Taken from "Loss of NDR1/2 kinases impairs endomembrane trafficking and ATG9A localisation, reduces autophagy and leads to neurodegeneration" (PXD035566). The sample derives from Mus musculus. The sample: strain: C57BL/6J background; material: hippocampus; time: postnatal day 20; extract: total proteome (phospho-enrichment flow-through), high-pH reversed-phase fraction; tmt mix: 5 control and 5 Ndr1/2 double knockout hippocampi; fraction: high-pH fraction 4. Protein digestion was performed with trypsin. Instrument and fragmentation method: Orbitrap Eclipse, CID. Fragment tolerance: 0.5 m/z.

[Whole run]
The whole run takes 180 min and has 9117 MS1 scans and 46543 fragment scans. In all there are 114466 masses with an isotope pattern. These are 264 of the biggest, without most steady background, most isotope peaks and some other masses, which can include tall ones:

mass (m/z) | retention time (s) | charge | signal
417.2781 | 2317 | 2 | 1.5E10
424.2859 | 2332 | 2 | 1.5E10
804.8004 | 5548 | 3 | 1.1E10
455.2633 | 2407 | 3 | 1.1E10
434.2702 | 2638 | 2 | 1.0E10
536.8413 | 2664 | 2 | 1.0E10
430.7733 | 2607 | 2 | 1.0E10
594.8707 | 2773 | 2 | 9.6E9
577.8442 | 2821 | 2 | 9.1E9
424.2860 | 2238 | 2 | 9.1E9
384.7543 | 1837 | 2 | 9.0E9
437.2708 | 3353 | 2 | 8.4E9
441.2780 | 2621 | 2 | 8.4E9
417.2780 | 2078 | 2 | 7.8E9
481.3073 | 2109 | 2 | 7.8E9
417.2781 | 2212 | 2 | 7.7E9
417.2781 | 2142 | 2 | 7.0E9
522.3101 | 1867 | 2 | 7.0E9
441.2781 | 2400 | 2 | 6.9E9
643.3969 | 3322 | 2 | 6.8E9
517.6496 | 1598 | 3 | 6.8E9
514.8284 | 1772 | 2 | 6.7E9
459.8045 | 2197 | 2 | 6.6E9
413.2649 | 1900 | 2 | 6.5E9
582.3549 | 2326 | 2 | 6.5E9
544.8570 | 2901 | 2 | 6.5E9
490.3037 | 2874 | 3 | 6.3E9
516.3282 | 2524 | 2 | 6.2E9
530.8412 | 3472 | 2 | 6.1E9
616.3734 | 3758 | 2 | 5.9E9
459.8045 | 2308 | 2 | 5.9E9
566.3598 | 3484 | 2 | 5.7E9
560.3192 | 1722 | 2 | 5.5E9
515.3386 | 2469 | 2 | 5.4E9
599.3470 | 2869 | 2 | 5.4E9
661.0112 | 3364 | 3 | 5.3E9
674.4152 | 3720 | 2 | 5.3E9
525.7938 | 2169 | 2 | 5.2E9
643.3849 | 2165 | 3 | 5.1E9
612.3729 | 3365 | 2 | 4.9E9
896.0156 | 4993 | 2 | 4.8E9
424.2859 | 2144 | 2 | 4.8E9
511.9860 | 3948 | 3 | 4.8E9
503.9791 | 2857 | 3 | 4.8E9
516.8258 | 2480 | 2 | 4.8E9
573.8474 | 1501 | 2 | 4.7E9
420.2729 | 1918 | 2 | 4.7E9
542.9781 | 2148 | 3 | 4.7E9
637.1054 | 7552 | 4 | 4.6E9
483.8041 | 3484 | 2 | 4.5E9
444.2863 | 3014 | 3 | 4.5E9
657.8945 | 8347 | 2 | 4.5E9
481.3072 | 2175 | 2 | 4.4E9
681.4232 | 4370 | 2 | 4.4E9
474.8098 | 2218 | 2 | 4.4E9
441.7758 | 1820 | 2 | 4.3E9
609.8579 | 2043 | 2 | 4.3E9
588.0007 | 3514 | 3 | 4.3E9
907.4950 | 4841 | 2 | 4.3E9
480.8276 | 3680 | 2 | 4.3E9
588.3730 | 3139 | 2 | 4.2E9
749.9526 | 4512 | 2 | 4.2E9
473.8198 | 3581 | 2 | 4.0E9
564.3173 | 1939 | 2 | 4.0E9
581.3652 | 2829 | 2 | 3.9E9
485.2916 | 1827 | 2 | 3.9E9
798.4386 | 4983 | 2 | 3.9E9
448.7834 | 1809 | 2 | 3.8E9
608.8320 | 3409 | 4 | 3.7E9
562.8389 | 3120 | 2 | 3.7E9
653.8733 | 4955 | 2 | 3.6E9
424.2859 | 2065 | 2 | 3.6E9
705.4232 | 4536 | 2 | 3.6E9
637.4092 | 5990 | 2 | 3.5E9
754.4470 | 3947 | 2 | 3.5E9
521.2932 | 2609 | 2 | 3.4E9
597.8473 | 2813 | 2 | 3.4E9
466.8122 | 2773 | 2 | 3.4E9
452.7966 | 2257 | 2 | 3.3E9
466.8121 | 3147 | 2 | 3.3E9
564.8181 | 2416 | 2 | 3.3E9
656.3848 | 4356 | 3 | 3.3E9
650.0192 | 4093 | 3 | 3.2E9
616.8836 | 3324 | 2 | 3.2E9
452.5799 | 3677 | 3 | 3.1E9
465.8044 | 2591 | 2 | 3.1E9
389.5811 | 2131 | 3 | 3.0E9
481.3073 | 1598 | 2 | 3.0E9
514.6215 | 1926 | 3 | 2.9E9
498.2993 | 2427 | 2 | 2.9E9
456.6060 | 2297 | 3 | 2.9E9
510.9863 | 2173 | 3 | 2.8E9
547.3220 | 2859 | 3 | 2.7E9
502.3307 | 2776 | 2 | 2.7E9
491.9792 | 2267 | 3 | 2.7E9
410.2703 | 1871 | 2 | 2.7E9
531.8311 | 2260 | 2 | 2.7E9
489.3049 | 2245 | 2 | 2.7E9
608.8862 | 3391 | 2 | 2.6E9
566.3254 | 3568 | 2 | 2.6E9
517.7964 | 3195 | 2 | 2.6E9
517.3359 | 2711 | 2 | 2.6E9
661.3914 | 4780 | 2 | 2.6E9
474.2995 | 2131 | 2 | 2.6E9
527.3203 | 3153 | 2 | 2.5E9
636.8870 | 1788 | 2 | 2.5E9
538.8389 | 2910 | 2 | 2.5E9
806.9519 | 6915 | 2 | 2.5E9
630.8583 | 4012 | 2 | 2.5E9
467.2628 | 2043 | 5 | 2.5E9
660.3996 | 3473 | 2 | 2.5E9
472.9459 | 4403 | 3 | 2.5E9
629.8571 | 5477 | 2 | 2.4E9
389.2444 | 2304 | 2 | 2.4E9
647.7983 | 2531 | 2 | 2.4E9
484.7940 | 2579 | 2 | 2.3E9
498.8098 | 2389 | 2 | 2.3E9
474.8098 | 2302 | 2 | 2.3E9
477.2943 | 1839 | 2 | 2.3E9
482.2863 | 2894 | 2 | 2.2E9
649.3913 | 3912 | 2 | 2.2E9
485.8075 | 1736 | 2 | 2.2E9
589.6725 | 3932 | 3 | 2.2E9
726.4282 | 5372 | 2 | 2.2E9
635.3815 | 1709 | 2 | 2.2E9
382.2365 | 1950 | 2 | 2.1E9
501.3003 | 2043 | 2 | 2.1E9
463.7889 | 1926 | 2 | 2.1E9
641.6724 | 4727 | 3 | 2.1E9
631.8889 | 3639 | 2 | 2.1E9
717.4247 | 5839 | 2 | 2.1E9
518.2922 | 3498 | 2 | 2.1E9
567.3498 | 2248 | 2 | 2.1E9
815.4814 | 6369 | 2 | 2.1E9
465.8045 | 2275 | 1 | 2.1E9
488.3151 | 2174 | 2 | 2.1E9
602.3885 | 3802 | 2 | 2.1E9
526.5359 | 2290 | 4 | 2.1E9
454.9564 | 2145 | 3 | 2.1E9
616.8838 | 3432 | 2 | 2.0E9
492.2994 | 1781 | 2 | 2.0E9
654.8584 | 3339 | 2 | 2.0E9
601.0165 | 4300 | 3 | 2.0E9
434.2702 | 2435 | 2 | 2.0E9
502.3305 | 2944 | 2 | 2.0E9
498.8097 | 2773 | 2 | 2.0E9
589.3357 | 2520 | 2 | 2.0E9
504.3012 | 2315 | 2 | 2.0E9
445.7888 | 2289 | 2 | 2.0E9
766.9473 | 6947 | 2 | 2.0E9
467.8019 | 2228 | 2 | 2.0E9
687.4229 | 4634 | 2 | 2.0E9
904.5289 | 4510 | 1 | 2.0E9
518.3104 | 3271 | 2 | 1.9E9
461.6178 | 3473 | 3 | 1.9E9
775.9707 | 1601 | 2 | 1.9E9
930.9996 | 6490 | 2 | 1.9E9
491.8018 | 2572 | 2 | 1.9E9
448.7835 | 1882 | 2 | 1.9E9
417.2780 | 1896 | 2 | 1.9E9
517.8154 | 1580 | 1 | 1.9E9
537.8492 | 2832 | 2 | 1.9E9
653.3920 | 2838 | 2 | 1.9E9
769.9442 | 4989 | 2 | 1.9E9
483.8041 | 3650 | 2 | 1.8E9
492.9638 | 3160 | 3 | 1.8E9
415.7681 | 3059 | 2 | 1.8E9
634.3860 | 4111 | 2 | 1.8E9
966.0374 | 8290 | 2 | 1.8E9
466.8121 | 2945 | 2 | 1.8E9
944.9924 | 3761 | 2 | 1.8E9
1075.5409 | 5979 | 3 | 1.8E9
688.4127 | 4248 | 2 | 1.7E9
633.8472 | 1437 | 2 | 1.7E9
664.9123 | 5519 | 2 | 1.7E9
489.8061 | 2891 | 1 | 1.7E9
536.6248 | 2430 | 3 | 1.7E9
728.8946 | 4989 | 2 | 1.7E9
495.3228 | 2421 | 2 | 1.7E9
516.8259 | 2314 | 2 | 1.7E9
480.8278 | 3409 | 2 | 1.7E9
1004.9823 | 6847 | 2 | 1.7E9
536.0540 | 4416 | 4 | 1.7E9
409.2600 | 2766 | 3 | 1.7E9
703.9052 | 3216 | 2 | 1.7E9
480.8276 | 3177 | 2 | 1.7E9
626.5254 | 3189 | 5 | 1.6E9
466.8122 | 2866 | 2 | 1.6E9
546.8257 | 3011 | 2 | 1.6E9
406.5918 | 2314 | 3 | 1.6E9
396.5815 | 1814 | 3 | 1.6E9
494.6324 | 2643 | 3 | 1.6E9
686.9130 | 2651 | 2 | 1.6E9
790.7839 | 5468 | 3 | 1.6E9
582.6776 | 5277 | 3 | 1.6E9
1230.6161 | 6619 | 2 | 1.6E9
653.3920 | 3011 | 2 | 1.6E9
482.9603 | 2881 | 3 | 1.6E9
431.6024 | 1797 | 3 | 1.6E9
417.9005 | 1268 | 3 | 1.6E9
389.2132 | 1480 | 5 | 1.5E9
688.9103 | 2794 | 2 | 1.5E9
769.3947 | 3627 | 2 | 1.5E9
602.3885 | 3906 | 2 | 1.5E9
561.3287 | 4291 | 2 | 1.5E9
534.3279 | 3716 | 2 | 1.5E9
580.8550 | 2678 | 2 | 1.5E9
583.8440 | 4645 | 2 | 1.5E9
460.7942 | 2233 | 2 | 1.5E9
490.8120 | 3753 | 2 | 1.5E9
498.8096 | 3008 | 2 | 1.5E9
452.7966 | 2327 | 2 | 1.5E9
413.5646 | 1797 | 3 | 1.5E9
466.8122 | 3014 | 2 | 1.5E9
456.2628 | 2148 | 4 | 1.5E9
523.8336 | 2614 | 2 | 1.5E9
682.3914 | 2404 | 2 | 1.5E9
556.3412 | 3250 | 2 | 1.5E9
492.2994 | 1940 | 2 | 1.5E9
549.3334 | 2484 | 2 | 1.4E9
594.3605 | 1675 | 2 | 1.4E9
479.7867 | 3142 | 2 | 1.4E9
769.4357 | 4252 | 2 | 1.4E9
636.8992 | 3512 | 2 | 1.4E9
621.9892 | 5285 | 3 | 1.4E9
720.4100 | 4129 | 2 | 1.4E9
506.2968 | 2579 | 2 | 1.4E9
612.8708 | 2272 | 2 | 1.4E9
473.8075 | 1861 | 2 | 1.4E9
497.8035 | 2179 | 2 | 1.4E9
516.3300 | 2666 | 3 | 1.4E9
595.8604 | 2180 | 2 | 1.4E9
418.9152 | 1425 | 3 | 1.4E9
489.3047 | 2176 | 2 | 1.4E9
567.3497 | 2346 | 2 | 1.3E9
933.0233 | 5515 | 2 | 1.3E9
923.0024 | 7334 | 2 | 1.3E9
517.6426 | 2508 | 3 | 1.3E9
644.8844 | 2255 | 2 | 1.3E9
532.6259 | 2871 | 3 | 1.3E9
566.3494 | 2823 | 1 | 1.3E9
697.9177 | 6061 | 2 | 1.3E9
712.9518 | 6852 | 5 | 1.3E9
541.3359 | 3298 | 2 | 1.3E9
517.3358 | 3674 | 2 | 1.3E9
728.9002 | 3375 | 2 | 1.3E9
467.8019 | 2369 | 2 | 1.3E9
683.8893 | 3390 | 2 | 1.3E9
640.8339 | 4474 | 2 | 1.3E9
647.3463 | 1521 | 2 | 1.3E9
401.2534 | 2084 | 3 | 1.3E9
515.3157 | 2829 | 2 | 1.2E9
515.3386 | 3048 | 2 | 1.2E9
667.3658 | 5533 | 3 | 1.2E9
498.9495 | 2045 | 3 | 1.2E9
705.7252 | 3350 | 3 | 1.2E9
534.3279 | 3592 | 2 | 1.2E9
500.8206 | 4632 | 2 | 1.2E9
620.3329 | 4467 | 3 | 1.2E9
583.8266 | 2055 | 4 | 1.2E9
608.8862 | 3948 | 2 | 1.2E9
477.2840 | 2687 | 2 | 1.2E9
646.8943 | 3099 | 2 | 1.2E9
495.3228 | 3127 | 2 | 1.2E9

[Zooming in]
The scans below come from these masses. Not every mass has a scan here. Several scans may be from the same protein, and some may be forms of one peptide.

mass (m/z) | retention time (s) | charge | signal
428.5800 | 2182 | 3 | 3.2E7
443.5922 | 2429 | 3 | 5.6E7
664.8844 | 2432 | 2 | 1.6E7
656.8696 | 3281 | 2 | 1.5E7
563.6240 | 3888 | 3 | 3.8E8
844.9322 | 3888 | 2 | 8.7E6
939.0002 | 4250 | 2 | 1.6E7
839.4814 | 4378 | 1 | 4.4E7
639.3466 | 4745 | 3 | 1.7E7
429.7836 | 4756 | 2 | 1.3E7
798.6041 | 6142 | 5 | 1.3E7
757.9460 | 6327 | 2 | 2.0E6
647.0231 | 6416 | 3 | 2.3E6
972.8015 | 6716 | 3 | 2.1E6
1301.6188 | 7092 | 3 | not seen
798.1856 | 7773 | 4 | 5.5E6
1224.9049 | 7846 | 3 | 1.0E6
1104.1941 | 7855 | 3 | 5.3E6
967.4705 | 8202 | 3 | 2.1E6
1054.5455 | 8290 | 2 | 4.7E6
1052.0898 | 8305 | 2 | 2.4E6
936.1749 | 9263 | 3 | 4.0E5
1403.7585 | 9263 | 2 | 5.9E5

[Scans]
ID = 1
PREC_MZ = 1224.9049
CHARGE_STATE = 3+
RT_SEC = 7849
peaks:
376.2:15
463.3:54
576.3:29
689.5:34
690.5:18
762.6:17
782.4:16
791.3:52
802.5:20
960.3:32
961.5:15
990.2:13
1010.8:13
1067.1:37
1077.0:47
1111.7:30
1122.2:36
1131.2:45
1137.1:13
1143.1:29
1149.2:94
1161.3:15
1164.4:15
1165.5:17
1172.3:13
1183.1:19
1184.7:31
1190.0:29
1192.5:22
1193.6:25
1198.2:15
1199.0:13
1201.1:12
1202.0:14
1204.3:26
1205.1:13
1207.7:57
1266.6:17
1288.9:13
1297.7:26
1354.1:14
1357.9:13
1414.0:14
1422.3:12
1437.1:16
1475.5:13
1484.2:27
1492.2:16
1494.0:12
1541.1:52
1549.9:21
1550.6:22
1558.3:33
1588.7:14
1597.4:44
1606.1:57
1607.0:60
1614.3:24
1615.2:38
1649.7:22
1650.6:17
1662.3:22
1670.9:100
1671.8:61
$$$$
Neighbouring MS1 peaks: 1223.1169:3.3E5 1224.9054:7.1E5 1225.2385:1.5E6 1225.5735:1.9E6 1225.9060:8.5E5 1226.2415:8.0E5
Candidates:
  EC[Carbamidomethyl]ENC[Carbamidomethyl]DC[Carbamidomethyl]LQGFQLTHSLGGGTGSGM[Oxidation]GTLLISK[TMT6plex], 90%
Protein: Tubulin beta-3 chain (Tubb3, Q9ERD7)
Fragment ions: {"376.2": "y1", "463.3": "y2", "576.3": "y3", "689.5": "y4", "690.5": "y4 isotope", "762.6": "y14^2+", "802.5": "y5", "960.3": "y7", "990.2": "b16^2+", "1164.4": "y9", "1183.1": "b21^2+", "1204.3": "y22^2+", "1606.1": "b30^2+"}

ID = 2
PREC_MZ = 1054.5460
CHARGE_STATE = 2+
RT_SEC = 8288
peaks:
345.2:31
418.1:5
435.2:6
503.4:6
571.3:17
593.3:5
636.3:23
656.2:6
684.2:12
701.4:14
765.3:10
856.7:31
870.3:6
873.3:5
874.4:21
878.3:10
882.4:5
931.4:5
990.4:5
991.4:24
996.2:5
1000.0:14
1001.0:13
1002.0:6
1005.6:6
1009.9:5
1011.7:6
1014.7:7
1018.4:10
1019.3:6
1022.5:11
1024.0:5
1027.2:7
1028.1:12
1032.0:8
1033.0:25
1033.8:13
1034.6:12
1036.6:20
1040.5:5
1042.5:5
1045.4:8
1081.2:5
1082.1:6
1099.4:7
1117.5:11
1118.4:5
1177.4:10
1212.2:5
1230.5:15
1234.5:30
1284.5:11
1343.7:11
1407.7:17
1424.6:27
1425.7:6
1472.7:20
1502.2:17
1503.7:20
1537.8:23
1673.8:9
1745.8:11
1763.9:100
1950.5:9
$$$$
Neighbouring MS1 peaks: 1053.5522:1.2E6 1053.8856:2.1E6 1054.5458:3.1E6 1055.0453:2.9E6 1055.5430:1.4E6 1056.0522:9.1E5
Candidates:
  [TMT6plex]-DPELW[Trp->Kynurenin]GSVLLESNPYR, 90%
Protein: Clathrin heavy chain 1 (Cltc, Q68FD5)
Fragment ions: {"345.2": "b1", "418.1": "y3-NH3", "435.2": "y3", "571.3": "b3", "636.3": "y5", "656.2": "a4", "684.2": "b4", "765.3": "y6", "873.3": "y15-H2O^2+", "874.4": "b5", "878.3": "y7", "882.4": "y15^2+", "931.4": "b6", "990.4": "a7", "991.4": "y8", "1018.4": "b7", "1019.3": "b7 isotope", "1045.4": "precursor-H2O^2+", "1099.4": "b8-H2O", "1117.5": "b8", "1118.4": "b8 isotope", "1177.4": "y10", "1230.5": "b9", "1234.5": "y11", "1343.7": "b10", "1407.7": "y12-NH3", "1424.6": "y12", "1425.7": "y12 isotope", "1472.7": "b11", "1537.8": "y13", "1673.8": "b13", "1745.8": "y15-H2O", "1763.9": "y15"}

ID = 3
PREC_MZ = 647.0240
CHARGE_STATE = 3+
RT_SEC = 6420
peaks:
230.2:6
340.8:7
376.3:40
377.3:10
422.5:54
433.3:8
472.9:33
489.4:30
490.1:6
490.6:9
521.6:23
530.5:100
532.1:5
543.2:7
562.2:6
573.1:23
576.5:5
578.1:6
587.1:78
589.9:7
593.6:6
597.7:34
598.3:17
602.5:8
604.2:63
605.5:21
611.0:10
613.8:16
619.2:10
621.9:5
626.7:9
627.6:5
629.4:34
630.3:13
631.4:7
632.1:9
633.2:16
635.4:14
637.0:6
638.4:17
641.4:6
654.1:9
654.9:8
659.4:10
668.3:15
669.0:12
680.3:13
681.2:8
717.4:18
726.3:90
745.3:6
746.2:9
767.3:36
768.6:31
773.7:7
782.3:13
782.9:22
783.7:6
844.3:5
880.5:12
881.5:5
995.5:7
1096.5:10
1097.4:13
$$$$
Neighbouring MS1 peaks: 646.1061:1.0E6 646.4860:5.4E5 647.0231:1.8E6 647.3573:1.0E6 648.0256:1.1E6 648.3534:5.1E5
Candidates: unknown

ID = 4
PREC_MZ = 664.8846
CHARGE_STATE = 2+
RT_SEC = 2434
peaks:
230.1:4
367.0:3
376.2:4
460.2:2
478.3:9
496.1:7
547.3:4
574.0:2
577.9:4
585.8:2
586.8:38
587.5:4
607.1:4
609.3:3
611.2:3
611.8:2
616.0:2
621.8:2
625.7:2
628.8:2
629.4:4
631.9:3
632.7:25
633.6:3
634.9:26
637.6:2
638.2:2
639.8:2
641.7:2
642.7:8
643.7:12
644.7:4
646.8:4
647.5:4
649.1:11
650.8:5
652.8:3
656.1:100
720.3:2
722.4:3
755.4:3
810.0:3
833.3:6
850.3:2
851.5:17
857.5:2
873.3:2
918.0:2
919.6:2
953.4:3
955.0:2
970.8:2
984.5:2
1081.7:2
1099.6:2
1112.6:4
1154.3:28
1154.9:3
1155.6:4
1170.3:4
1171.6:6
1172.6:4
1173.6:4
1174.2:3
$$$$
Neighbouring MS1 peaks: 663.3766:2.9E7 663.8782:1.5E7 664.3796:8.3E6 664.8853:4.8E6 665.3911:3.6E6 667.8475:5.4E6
Candidates:
  [TMT6plex]-HELIEFRR, 95%
Protein: Clathrin heavy chain 1 (Cltc, Q68FD5)
Fragment ions: {"367.0": "b1", "478.3": "y3", "496.1": "b2", "607.1": "y4", "609.3": "b3", "656.1": "precursor-H2O^2+", "722.4": "b4", "851.5": "b5", "1154.3": "b7"}

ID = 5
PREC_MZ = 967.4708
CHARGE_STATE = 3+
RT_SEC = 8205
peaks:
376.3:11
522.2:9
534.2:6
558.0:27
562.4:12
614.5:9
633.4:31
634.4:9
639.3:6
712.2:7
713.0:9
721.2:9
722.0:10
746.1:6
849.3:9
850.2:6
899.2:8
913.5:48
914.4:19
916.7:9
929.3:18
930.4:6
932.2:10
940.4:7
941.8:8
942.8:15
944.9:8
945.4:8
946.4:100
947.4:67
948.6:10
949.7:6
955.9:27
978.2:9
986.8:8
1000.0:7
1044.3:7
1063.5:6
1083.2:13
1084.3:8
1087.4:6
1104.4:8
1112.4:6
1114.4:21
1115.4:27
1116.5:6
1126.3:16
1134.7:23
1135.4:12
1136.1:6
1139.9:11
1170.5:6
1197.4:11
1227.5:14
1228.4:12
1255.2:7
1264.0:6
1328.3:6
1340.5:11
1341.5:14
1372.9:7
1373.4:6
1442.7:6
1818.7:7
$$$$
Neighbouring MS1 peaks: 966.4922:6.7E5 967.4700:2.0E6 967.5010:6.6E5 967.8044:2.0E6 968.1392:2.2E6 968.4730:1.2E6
Candidates:
  [TMT6plex]-YEEYDNAIITMMNHPTDAWK[TMT6plex], 99%
Protein: Clathrin heavy chain 1 (Cltc, Q68FD5)
Fragment ions: {"376.3": "y1", "522.2": "b2", "562.4": "y2", "633.4": "y3", "634.4": "y3 isotope", "712.2": "b10-H2O^2+", "721.2": "b10^2+ or y10-H2O^2+", "849.3": "y5", "850.2": "y5 isotope", "929.3": "b5 or y14^2+", "946.4": "y6", "947.4": "y6 isotope", "978.2": "b14^2+ or y15-NH3^2+", "986.8": "y15^2+", "1044.3": "y16^2+", "1114.4": "b7", "1134.7": "b17^2+", "1170.5": "b18^2+", "1197.4": "y8", "1227.5": "b8", "1228.4": "b8 isotope", "1340.5": "b9", "1442.7": "y10-NH3"}

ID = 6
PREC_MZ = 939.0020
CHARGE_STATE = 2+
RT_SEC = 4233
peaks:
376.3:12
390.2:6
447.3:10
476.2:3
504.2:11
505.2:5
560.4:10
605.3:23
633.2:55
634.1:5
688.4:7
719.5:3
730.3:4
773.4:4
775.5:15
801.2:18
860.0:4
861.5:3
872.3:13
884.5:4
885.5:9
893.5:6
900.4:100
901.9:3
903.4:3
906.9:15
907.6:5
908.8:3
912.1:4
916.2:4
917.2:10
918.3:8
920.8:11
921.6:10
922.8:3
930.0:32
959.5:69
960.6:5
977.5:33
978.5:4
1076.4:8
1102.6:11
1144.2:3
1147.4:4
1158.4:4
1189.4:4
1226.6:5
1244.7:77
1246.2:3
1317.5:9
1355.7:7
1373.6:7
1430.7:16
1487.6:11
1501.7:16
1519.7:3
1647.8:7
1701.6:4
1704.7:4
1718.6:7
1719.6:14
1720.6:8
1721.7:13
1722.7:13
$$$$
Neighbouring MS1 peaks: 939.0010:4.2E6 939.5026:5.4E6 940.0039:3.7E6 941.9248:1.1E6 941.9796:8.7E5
Candidates:
  [TMT6plex]-C[Carbamidomethyl]NEPAVW[Oxidation]SQLAK[TMT6plex], 90%
Protein: Clathrin heavy chain 1 (Cltc, Q68FD5)
Fragment ions: {"376.3": "y1", "390.2": "b1", "447.3": "y2", "476.2": "a2", "504.2": "b2", "505.2": "b2 isotope", "560.4": "y3", "605.3": "a3", "633.2": "b3", "634.1": "b3 isotope", "688.4": "y4", "730.3": "b4", "773.4": "a5", "775.5": "y5", "801.2": "b5", "900.4": "b6", "930.0": "precursor-H2O^2+", "977.5": "y6", "978.5": "y6 isotope", "1076.4": "y7", "1102.6": "b7", "1189.4": "b8", "1226.6": "y9-H2O", "1244.7": "y9", "1317.5": "b9", "1355.7": "y10-H2O", "1430.7": "b10", "1487.6": "y11", "1501.7": "b11"}

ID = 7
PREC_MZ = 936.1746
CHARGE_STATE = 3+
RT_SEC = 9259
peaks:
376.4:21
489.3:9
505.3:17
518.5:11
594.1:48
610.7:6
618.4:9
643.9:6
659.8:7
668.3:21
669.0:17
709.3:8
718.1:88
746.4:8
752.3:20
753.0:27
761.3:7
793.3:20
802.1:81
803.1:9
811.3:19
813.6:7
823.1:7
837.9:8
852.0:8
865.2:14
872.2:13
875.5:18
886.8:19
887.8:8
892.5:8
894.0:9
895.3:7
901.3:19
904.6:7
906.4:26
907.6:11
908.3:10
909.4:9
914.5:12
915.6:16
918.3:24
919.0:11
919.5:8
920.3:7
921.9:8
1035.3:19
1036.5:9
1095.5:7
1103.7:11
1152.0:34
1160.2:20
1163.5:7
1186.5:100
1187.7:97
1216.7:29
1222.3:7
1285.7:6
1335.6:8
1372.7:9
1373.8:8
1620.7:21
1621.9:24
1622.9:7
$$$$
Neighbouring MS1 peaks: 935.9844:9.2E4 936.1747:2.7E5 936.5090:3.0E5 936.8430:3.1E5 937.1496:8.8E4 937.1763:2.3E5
Candidates:
  [TMT6plex]-LDTSFLEQGDVSVPTLEQLEK[TMT6plex], 99%
Protein: Mevalonate kinase (Mvk, Q9R008)
Fragment ions: {"376.4": "y1", "505.3": "y2", "594.1": "y8^2+", "610.7": "b9^2+", "618.4": "y3", "668.3": "b10^2+", "718.1": "b11^2+", "746.4": "y4", "752.3": "b12-H2O^2+", "761.3": "b12^2+", "793.3": "b5", "802.1": "b13-H2O^2+", "811.3": "b13^2+", "813.6": "y13-H2O^2+", "875.5": "y5", "886.8": "y14^2+", "906.4": "b6", "907.6": "b6 isotope", "1035.3": "b7", "1036.5": "b7 isotope", "1095.5": "b18^2+", "1152.0": "b19^2+", "1163.5": "b8", "1186.5": "y8", "1285.7": "y9", "1335.6": "b10", "1372.7": "y10", "1373.8": "y10 isotope", "1620.7": "b13", "1621.9": "b13 isotope"}

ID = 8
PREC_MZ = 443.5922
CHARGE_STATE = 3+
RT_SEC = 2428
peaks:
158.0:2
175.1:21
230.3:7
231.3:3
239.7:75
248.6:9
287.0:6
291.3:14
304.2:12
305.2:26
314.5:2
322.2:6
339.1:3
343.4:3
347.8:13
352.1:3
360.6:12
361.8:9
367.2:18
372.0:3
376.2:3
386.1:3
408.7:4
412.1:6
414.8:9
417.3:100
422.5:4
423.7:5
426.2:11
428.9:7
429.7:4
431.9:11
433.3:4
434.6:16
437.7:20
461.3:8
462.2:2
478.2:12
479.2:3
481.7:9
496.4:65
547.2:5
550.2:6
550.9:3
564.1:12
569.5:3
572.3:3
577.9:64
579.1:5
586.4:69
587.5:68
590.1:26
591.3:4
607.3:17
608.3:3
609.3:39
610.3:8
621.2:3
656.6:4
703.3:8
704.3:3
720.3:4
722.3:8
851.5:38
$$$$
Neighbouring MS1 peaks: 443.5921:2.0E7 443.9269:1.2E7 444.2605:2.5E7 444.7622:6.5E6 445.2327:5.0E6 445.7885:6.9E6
Same neutral mass as scan 4, at another charge and at about the same time. Recurring here: scan 4's b1, b2, b3, b5, y3 and y4.
Candidates:
  [TMT6plex]-HELIEFRR, 99%
Protein: Clathrin heavy chain 1 (Cltc, Q68FD5)
Fragment ions: {"175.1": "y1", "239.7": "y3^2+", "248.6": "b2^2+", "304.2": "y4^2+", "305.2": "b3^2+", "360.6": "y5^2+", "367.2": "b1", "417.3": "y6^2+", "426.2": "b5^2+", "437.7": "precursor-H2O^3+", "461.3": "y3-NH3", "462.2": "y3-NH3 isotope", "478.2": "y3", "479.2": "y3 isotope", "481.7": "y7^2+", "496.4": "b2", "577.9": "b7^2+", "607.3": "y4", "608.3": "y4 isotope", "609.3": "b3", "610.3": "b3 isotope", "720.3": "y5", "851.5": "b5"}

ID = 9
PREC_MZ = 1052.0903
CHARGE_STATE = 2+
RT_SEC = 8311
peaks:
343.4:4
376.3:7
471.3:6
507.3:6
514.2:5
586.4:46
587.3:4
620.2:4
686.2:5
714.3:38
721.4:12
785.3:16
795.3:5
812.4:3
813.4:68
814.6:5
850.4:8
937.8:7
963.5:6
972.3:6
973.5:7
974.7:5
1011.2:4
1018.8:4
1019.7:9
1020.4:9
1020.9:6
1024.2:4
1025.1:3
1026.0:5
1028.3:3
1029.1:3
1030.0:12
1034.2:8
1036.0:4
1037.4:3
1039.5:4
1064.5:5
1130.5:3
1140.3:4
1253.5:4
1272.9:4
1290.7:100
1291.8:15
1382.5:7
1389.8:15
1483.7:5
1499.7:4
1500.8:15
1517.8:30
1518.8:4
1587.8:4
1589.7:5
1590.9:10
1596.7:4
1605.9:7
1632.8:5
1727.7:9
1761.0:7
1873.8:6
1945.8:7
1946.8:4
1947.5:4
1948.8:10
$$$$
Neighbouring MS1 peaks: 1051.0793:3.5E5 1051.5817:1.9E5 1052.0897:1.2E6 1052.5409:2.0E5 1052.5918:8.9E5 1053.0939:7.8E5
Candidates:
  [TMT6plex]-LQDQVPETIETLMK[TMT6plex], 99%
Protein: Phospholipid-transporting ATPase IA (Atp8a1, P70704)
Fragment ions: {"343.4": "b1", "376.3": "y1", "471.3": "b2", "507.3": "y2", "586.4": "b3", "587.3": "b3 isotope", "620.2": "y3", "714.3": "b4", "721.4": "y4", "785.3": "a5", "795.3": "b5-H2O", "813.4": "b5", "814.6": "b5 isotope", "850.4": "y5", "963.5": "y6", "1039.5": "b7", "1064.5": "y7", "1253.5": "b9", "1290.7": "y9", "1291.8": "y9 isotope", "1389.8": "y10", "1483.7": "b11", "1499.7": "y11-H2O", "1500.8": "y11-NH3", "1517.8": "y11", "1518.8": "y11 isotope", "1632.8": "y12", "1727.7": "b13", "1761.0": "y13"}

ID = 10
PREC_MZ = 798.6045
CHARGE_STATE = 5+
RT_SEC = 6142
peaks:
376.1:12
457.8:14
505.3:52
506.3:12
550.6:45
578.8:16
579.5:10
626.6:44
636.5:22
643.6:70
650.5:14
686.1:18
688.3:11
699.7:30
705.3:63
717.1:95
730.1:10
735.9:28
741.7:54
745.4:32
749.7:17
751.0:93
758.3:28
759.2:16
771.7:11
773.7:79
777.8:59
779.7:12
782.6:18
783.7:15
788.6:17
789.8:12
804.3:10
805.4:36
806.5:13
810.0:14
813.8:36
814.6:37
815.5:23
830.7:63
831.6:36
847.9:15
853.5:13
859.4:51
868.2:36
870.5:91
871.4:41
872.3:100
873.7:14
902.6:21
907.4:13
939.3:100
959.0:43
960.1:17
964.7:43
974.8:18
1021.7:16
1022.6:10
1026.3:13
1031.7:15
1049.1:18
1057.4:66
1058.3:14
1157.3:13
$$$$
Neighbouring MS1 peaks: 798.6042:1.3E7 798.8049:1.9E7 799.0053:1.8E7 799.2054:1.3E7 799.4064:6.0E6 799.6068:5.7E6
Candidates:
  [TMT6plex]-TNRLAELEEFINGPNNAHIQQVGDRC[Carbamidomethyl]YDEK[TMT6plex], 99%
Protein: Clathrin heavy chain 1 (Cltc, Q68FD5)
Fragment ions: {"376.1": "y1", "457.8": "b6^2+", "505.3": "y2", "506.3": "y2 isotope", "578.8": "b8^2+", "636.5": "y8^2+", "643.6": "b9^2+", "686.1": "y9^2+", "688.3": "y15^3+", "717.1": "b10^2+", "751.0": "b18^3+", "773.7": "b11^2+", "788.6": "b19^3+", "830.7": "b12^2+", "870.5": "y12^2+", "964.7": "b15^2+", "1021.7": "b16^2+", "1031.7": "y15^2+", "1057.4": "b17^2+"}

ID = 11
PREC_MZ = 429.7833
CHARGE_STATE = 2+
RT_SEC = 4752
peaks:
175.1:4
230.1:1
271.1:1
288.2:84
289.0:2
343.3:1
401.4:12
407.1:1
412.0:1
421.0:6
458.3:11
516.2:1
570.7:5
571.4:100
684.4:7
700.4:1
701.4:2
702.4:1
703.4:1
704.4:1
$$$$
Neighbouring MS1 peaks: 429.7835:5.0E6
Candidates: none found

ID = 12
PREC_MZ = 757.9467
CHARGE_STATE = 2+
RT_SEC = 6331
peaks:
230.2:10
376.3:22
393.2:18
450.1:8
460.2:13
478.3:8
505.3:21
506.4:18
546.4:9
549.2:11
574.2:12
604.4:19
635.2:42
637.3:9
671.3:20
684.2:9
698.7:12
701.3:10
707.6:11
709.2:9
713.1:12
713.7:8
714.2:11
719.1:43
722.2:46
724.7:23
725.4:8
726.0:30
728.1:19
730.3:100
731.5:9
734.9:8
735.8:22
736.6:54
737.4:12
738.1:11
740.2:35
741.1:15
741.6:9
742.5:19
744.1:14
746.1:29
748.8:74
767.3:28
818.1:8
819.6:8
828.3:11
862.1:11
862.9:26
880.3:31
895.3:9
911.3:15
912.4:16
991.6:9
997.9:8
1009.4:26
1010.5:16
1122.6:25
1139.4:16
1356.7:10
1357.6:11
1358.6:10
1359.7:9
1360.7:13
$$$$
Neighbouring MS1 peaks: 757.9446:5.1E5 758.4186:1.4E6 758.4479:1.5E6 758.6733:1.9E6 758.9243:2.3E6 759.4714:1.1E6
Candidates:
  [TMT6plex]-YIEIYVQ[Deamidated]K[TMT6plex], 99%
Protein: Clathrin heavy chain 1 (Cltc, Q68FD5)
Fragment ions: {"376.3": "y1", "393.2": "b1", "478.3": "a2", "505.3": "y2", "604.4": "y3", "635.2": "b3", "730.3": "b4-H2O", "748.8": "precursor-H2O^2+", "767.3": "y4", "880.3": "y5", "911.3": "b5", "991.6": "y6-H2O", "1009.4": "y6", "1122.6": "y7", "1139.4": "b7"}

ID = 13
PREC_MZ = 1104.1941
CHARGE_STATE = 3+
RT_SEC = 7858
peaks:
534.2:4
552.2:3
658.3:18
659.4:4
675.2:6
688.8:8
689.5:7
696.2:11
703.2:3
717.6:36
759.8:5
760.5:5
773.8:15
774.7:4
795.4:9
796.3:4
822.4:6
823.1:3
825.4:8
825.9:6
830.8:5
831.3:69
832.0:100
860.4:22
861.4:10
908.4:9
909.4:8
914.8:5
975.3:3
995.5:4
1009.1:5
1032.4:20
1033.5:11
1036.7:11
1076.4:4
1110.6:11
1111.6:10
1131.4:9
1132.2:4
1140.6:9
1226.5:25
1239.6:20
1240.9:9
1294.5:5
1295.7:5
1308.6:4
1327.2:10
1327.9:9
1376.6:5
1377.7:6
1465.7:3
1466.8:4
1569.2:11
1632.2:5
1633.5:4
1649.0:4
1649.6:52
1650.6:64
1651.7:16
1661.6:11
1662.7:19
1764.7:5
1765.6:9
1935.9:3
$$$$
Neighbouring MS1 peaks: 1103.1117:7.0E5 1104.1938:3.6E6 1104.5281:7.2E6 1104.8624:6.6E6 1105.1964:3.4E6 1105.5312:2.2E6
Candidates:
  [TMT6plex]-FW[Trp->Kynurenin]EVISDEHGIDPSGNYVGDSDLQLER, 85%
Protein: Tubulin beta-3 chain (Tubb3, Q9ERD7)
Fragment ions: {"658.3": "y5", "659.4": "y5 isotope", "688.8": "b9^2+", "696.2": "b3", "717.6": "b10^2+", "773.8": "b11^2+", "795.4": "b4", "796.3": "b4 isotope", "825.4": "y15^2+", "831.3": "b12^2+", "860.4": "y7", "861.4": "y7 isotope", "908.4": "b5", "975.3": "y8", "995.5": "b6", "1009.1": "b16^2+", "1032.4": "y9", "1033.5": "y9 isotope", "1036.7": "y19^2+", "1110.6": "b7", "1131.4": "y10", "1226.5": "b20^2+", "1239.6": "b8", "1294.5": "y11", "1295.7": "y11 isotope", "1327.2": "b22^2+", "1376.6": "b9", "1465.7": "y13", "1466.8": "y13 isotope", "1649.6": "y15", "1650.6": "y15 isotope", "1661.6": "b12", "1764.7": "y16"}

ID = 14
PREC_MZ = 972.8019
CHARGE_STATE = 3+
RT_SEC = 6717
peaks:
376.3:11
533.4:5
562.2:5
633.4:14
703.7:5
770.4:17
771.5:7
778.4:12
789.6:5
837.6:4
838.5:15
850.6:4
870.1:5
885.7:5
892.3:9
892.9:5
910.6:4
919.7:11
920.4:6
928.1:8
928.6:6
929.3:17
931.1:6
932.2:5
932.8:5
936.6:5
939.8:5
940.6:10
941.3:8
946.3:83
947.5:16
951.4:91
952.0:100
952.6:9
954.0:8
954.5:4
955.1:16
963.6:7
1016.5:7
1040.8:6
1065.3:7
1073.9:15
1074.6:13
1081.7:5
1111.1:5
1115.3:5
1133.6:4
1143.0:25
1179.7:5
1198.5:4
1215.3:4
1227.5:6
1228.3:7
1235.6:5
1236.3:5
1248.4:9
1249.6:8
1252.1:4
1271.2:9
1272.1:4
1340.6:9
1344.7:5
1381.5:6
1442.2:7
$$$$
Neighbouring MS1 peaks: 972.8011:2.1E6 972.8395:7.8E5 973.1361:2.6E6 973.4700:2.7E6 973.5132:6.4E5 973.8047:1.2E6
Compared with scan 5, the neutral mass is about 15.99 Da heavier. The peaks in common include scan 5's b8, b9, y1, y2, y3 and y6. Shifted by that mass, divided by the ion's charge: that scan's b17^2+ to 1143.0.
Candidates:
  [TMT6plex]-YEEYDNAIITMM[Oxidation]NHPTDAWK[TMT6plex], 80%
  [TMT6plex]-YEEYDNAIITM[Oxidation]MNHPTDAWK[TMT6plex], 20%
The fragments leave the site open.
Protein: Clathrin heavy chain 1 (Cltc, Q68FD5)
Fragment ions (first sequence): {"376.3": "y1", "562.2": "y2", "633.4": "y3", "892.9": "y13-H2O^2+", "929.3": "b5", "946.3": "y6", "1143.0": "b17^2+", "1227.5": "b8", "1271.2": "b19^2+", "1340.6": "b9", "1344.7": "y9"}

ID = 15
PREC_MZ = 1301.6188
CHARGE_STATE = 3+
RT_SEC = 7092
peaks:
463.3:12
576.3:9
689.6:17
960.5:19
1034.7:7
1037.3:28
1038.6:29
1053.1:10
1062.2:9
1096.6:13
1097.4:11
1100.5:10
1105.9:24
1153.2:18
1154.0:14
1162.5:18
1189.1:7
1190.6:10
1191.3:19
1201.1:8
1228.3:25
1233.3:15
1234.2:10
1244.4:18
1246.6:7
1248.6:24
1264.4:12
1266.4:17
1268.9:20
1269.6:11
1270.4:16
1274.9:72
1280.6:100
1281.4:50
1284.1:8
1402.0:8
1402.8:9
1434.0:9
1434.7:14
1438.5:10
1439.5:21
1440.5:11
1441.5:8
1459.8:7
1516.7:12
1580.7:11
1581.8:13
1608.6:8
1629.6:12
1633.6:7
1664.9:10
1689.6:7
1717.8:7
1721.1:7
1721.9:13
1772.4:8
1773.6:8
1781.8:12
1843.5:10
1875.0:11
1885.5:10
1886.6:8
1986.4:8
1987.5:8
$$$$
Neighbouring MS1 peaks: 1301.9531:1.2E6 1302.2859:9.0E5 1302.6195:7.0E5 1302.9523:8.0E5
Compared with scan 1, the neutral mass is about 230.14 Da heavier. Recurring here: that scan's y2, y3, y4 and y7. Shifted by that mass, divided by the ion's charge: scan 1's b30^2+ to 1721.1.
Candidates:
  [TMT6plex]-EC[Carbamidomethyl]ENC[Carbamidomethyl]DC[Carbamidomethyl]LQGFQ[Deamidated]LTHSLGGGTGSGM[Oxidation]GTLLISK[TMT6plex], 55%
  [TMT6plex]-EC[Carbamidomethyl]ENC[Carbamidomethyl]DC[Carbamidomethyl]LQ[Deamidated]GFQLTHSLGGGTGSGM[Oxidation]GTLLISK[TMT6plex], 15%
  [TMT6plex]-EC[Carbamidomethyl]EN[Deamidated]C[Carbamidomethyl]DC[Carbamidomethyl]LQGFQLTHSLGGGTGSGM[Oxidation]GTLLISK[TMT6plex], 5%
The fragments leave the site open.
Protein: Tubulin beta-3 chain (Tubb3, Q9ERD7), if the peptide is right
Fragment ions (first sequence): {"463.3": "y2", "576.3": "y3", "689.6": "y4", "960.5": "y7", "1037.3": "b6", "1062.2": "b15^2+", "1096.6": "b16-H2O^2+", "1105.9": "b16^2+", "1153.2": "b17-H2O^2+", "1190.6": "b18^2+", "1233.3": "y23^2+", "1434.0": "y26^2+", "1438.5": "b9", "1580.7": "y15", "1581.8": "y15 isotope", "1721.1": "b30^2+"}

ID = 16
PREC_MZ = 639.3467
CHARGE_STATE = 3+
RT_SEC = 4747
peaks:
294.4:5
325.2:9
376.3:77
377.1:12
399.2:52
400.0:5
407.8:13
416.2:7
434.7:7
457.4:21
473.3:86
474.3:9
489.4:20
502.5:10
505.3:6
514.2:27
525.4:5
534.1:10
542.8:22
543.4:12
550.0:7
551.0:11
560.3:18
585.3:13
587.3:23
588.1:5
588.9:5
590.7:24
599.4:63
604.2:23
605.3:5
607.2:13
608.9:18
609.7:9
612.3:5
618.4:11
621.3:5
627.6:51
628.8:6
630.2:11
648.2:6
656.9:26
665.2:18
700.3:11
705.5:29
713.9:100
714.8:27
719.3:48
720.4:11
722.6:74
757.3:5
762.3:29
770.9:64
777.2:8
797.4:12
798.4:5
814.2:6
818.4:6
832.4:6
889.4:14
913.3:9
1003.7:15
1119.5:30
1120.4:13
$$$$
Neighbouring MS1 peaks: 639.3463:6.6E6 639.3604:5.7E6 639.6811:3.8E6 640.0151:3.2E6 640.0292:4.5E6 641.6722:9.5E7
Candidates:
  [TMT6plex]-HEW[Trp->Kynurenin]QVNGLDDIK[TMT6plex], 85%
Protein: Cofilin-2 (Cfl2, P45591)
Fragment ions: {"376.3": "y1", "377.1": "y1 isotope", "407.8": "b4^2+", "457.4": "b5^2+", "489.4": "y2", "502.5": "y7^2+", "505.3": "b6-H2O^2+", "514.2": "b6^2+", "599.4": "b8^2+", "604.2": "y3", "605.3": "y3 isotope", "656.9": "b9^2+", "705.5": "b10-H2O^2+", "719.3": "y4", "720.4": "y4 isotope", "770.9": "b11^2+", "797.4": "b4-NH3", "798.4": "b4-NH3 isotope", "832.4": "y5", "889.4": "y6", "913.3": "b5", "1003.7": "y7"}

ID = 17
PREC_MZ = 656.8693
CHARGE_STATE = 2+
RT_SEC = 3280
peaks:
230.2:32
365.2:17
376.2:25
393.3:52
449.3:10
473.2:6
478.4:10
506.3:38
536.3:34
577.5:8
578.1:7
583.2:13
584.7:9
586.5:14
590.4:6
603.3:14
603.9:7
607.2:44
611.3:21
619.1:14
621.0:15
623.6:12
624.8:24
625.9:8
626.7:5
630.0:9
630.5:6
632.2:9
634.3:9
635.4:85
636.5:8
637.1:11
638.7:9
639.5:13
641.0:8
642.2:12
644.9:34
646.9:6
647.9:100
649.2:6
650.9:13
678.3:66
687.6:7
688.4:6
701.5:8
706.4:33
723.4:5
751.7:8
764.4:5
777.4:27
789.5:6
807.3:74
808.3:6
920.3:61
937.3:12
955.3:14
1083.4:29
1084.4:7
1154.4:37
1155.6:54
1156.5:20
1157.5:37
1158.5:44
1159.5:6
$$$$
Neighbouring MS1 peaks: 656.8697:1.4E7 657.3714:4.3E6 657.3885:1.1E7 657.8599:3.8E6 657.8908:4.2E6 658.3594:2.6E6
Candidates:
  [TMT6plex]-YIQ[Deamidated]AAC[Carbamidomethyl]K[TMT6plex], 99%
Protein: Clathrin heavy chain 1 (Cltc, Q68FD5)
Fragment ions: {"365.2": "a1", "376.2": "y1", "393.3": "b1", "478.4": "a2", "506.3": "b2", "536.3": "y2", "590.4": "y3-NH3", "607.2": "y3 or a3", "635.4": "b3", "636.5": "b3 isotope", "647.9": "precursor-H2O^2+", "678.3": "y4", "706.4": "b4", "777.4": "b5", "789.5": "y5-H2O", "807.3": "y5", "808.3": "y5 isotope", "920.3": "y6", "937.3": "b6"}

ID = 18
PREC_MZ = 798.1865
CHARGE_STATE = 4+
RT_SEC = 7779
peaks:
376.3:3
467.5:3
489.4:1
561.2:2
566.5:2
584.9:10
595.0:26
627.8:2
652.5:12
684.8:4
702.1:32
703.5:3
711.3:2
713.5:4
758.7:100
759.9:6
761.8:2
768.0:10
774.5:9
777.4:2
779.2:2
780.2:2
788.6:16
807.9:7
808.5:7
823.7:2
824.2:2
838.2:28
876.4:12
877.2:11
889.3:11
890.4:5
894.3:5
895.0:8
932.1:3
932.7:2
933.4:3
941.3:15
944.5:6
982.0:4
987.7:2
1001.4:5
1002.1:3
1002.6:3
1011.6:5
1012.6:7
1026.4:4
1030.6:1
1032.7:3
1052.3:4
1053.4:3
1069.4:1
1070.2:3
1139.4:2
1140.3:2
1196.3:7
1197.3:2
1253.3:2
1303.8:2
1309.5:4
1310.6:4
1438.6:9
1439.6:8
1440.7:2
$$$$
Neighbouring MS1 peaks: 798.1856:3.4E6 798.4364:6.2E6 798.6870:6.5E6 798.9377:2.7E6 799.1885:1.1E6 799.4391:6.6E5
Candidates: none found

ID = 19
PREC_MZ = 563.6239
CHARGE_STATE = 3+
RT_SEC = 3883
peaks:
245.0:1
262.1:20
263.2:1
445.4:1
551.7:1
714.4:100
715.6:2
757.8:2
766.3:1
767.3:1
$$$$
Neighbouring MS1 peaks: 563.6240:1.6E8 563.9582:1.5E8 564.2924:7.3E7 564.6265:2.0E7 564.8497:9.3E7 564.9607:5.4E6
Candidates:
  [TMT6plex]-FLRENPYYDSR, 90%
Protein: Clathrin heavy chain 1 (Cltc, Q68FD5)
Fragment ions: {"262.1": "y2", "714.4": "b9^2+"}

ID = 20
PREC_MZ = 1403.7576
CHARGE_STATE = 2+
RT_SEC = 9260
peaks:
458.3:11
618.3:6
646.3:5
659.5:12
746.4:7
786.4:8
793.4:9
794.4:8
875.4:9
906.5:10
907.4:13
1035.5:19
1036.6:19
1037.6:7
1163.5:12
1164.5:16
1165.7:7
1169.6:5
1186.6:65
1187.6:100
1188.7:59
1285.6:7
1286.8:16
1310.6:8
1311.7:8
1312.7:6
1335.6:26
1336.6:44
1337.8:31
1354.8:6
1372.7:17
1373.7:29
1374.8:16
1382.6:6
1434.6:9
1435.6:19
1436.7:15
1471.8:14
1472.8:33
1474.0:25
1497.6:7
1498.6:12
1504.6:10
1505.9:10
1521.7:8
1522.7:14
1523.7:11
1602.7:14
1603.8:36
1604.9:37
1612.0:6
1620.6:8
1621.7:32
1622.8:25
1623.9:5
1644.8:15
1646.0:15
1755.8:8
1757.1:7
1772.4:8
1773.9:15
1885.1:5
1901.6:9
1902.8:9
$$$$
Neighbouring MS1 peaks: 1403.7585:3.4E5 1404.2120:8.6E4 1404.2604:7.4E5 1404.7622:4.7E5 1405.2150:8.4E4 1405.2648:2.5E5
Same neutral mass as scan 7, at another charge and at about the same time. Recurring here: scan 7's b8, b10, b13, y4, y5, y8, y9 and y10.
Candidates:
  [TMT6plex]-LDTSFLEQGDVSVPTLEQLEK[TMT6plex], 99%
Protein: Mevalonate kinase (Mvk, Q9R008)
Fragment ions: {"458.3": "b2", "646.3": "b4", "746.4": "y4", "793.4": "b5", "875.4": "y5", "906.5": "b6", "1035.5": "b7", "1163.5": "b8", "1169.6": "y8-NH3", "1186.6": "y8", "1285.6": "y9", "1335.6": "b10", "1354.8": "y10-H2O", "1372.7": "y10", "1434.6": "b11", "1471.8": "y11", "1504.6": "b12-NH3", "1521.7": "b12", "1602.7": "b13-H2O", "1603.8": "b13-NH3", "1604.9": "b13-NH3 isotope", "1620.6": "b13"}

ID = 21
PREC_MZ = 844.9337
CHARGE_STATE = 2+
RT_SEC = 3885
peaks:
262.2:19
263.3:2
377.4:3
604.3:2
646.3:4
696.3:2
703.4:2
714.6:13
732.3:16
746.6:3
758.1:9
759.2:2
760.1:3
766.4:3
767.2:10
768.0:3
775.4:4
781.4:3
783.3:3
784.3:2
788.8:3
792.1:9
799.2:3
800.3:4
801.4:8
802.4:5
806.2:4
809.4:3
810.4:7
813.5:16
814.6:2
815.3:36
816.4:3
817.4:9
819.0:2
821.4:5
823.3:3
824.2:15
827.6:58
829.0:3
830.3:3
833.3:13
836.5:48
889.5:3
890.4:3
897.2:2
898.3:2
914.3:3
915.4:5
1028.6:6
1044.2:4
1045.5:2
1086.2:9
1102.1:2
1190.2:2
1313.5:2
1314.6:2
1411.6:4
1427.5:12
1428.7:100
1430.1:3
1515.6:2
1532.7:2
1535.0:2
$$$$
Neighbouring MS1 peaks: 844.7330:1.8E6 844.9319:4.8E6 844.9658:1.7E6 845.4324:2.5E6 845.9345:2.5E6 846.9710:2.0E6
Candidates:
  [TMT6plex]-FLRENPYYDSR, 99%
Protein: Clathrin heavy chain 1 (Cltc, Q68FD5)
Fragment ions: {"262.2": "y2", "646.3": "b3", "703.4": "y5", "714.6": "b9^2+", "758.1": "b10^2+ or b4-NH3", "775.4": "b4", "783.3": "y6-NH3", "800.3": "y6", "889.5": "b5", "897.2": "y7-NH3", "914.3": "y7", "1427.5": "b9"}

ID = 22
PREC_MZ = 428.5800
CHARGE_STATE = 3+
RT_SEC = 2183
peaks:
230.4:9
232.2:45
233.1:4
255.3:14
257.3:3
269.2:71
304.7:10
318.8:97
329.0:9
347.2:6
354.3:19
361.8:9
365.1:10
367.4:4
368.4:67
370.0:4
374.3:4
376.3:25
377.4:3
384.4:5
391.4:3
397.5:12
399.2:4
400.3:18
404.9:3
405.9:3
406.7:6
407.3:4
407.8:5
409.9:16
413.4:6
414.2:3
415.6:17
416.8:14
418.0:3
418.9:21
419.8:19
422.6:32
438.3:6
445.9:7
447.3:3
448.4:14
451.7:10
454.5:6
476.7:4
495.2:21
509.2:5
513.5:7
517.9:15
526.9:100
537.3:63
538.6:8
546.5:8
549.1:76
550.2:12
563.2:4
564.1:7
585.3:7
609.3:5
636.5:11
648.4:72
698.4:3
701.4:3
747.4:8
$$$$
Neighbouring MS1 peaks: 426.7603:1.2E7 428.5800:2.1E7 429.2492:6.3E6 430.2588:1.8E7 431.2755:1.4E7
Candidates:
  [TMT6plex]-GLHVVTTDGR, 99%
Protein: VPS10 domain-containing receptor SorCS3 (Sorcs3, Q8VI51)
Fragment ions: {"232.2": "y2", "269.2": "b3^2+", "318.8": "b4^2+", "347.2": "y3", "368.4": "b5^2+", "374.3": "y7^2+", "400.3": "b2", "409.9": "b6-H2O^2+", "418.9": "b6^2+", "422.6": "precursor-H2O^3+", "448.4": "y4", "517.9": "b8-H2O^2+", "526.9": "b8^2+", "537.3": "b3", "549.1": "y5", "550.2": "y5 isotope", "636.5": "b4", "648.4": "y6", "747.4": "y7"}

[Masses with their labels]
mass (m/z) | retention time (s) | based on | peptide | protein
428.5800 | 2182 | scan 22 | [TMT6plex]-GLHVVTTDGR | Sorcs3
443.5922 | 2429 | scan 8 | [TMT6plex]-HELIEFRR | Cltc
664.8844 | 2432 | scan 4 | [TMT6plex]-HELIEFRR | Cltc
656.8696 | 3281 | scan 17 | [TMT6plex]-YIQ[Deamidated]AAC[Carbamidomethyl]K[TMT6plex] | Cltc
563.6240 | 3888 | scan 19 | [TMT6plex]-FLRENPYYDSR | Cltc
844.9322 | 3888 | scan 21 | [TMT6plex]-FLRENPYYDSR | Cltc
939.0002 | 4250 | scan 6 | [TMT6plex]-C[Carbamidomethyl]NEPAVW[Oxidation]SQLAK[TMT6plex] | Cltc
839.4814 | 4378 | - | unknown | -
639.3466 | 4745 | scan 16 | [TMT6plex]-HEW[Trp->Kynurenin]QVNGLDDIK[TMT6plex] | Cfl2
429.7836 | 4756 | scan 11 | unknown | -
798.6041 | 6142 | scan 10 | [TMT6plex]-TNRLAELEEFINGPNNAHIQQVGDRC[Carbamidomethyl]YDEK[TMT6plex] | Cltc
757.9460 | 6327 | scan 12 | [TMT6plex]-YIEIYVQ[Deamidated]K[TMT6plex] | Cltc
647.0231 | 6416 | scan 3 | unknown | -
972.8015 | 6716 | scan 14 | [TMT6plex]-YEEYDNAIITMM[Oxidation]NHPTDAWK[TMT6plex] (site uncertain) | Cltc
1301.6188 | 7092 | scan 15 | [TMT6plex]-EC[Carbamidomethyl]ENC[Carbamidomethyl]DC[Carbamidomethyl]LQGFQ[Deamidated]LTHSLGGGTGSGM[Oxidation]GTLLISK[TMT6plex] (uncertain) | Tubb3, if the peptide is right
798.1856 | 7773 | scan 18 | unknown | -
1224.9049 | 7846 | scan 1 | EC[Carbamidomethyl]ENC[Carbamidomethyl]DC[Carbamidomethyl]LQGFQLTHSLGGGTGSGM[Oxidation]GTLLISK[TMT6plex] | Tubb3
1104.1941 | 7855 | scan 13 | [TMT6plex]-FW[Trp->Kynurenin]EVISDEHGIDPSGNYVGDSDLQLER | Tubb3
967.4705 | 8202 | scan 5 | [TMT6plex]-YEEYDNAIITMMNHPTDAWK[TMT6plex] | Cltc
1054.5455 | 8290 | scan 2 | [TMT6plex]-DPELW[Trp->Kynurenin]GSVLLESNPYR | Cltc
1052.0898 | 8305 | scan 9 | [TMT6plex]-LQDQVPETIETLMK[TMT6plex] | Atp8a1
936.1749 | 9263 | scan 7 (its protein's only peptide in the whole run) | [TMT6plex]-LDTSFLEQGDVSVPTLEQLEK[TMT6plex] | Mvk (rests on one peptide)
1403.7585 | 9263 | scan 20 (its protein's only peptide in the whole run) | [TMT6plex]-LDTSFLEQGDVSVPTLEQLEK[TMT6plex] | Mvk (rests on one peptide)

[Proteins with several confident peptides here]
- Scans 1 and 13: 2 peptides of Tubulin beta-3 chain (Tubb3, Q9ERD7). These scans cover residues 20-46 and 123-154 of its 450 residues. Scan 15 may belong here too.
- Scans 2, 4, 5, 6, 8, 10, 12, 14, 17, 19 and 21: 8 peptides of Clathrin heavy chain 1 (Cltc, Q68FD5). These scans cover residues 731-737, 799-806, 893-903, 952-967, 1102-1113, 1180-1209, 1368-1387 and 1502-1509 of its 1675 residues.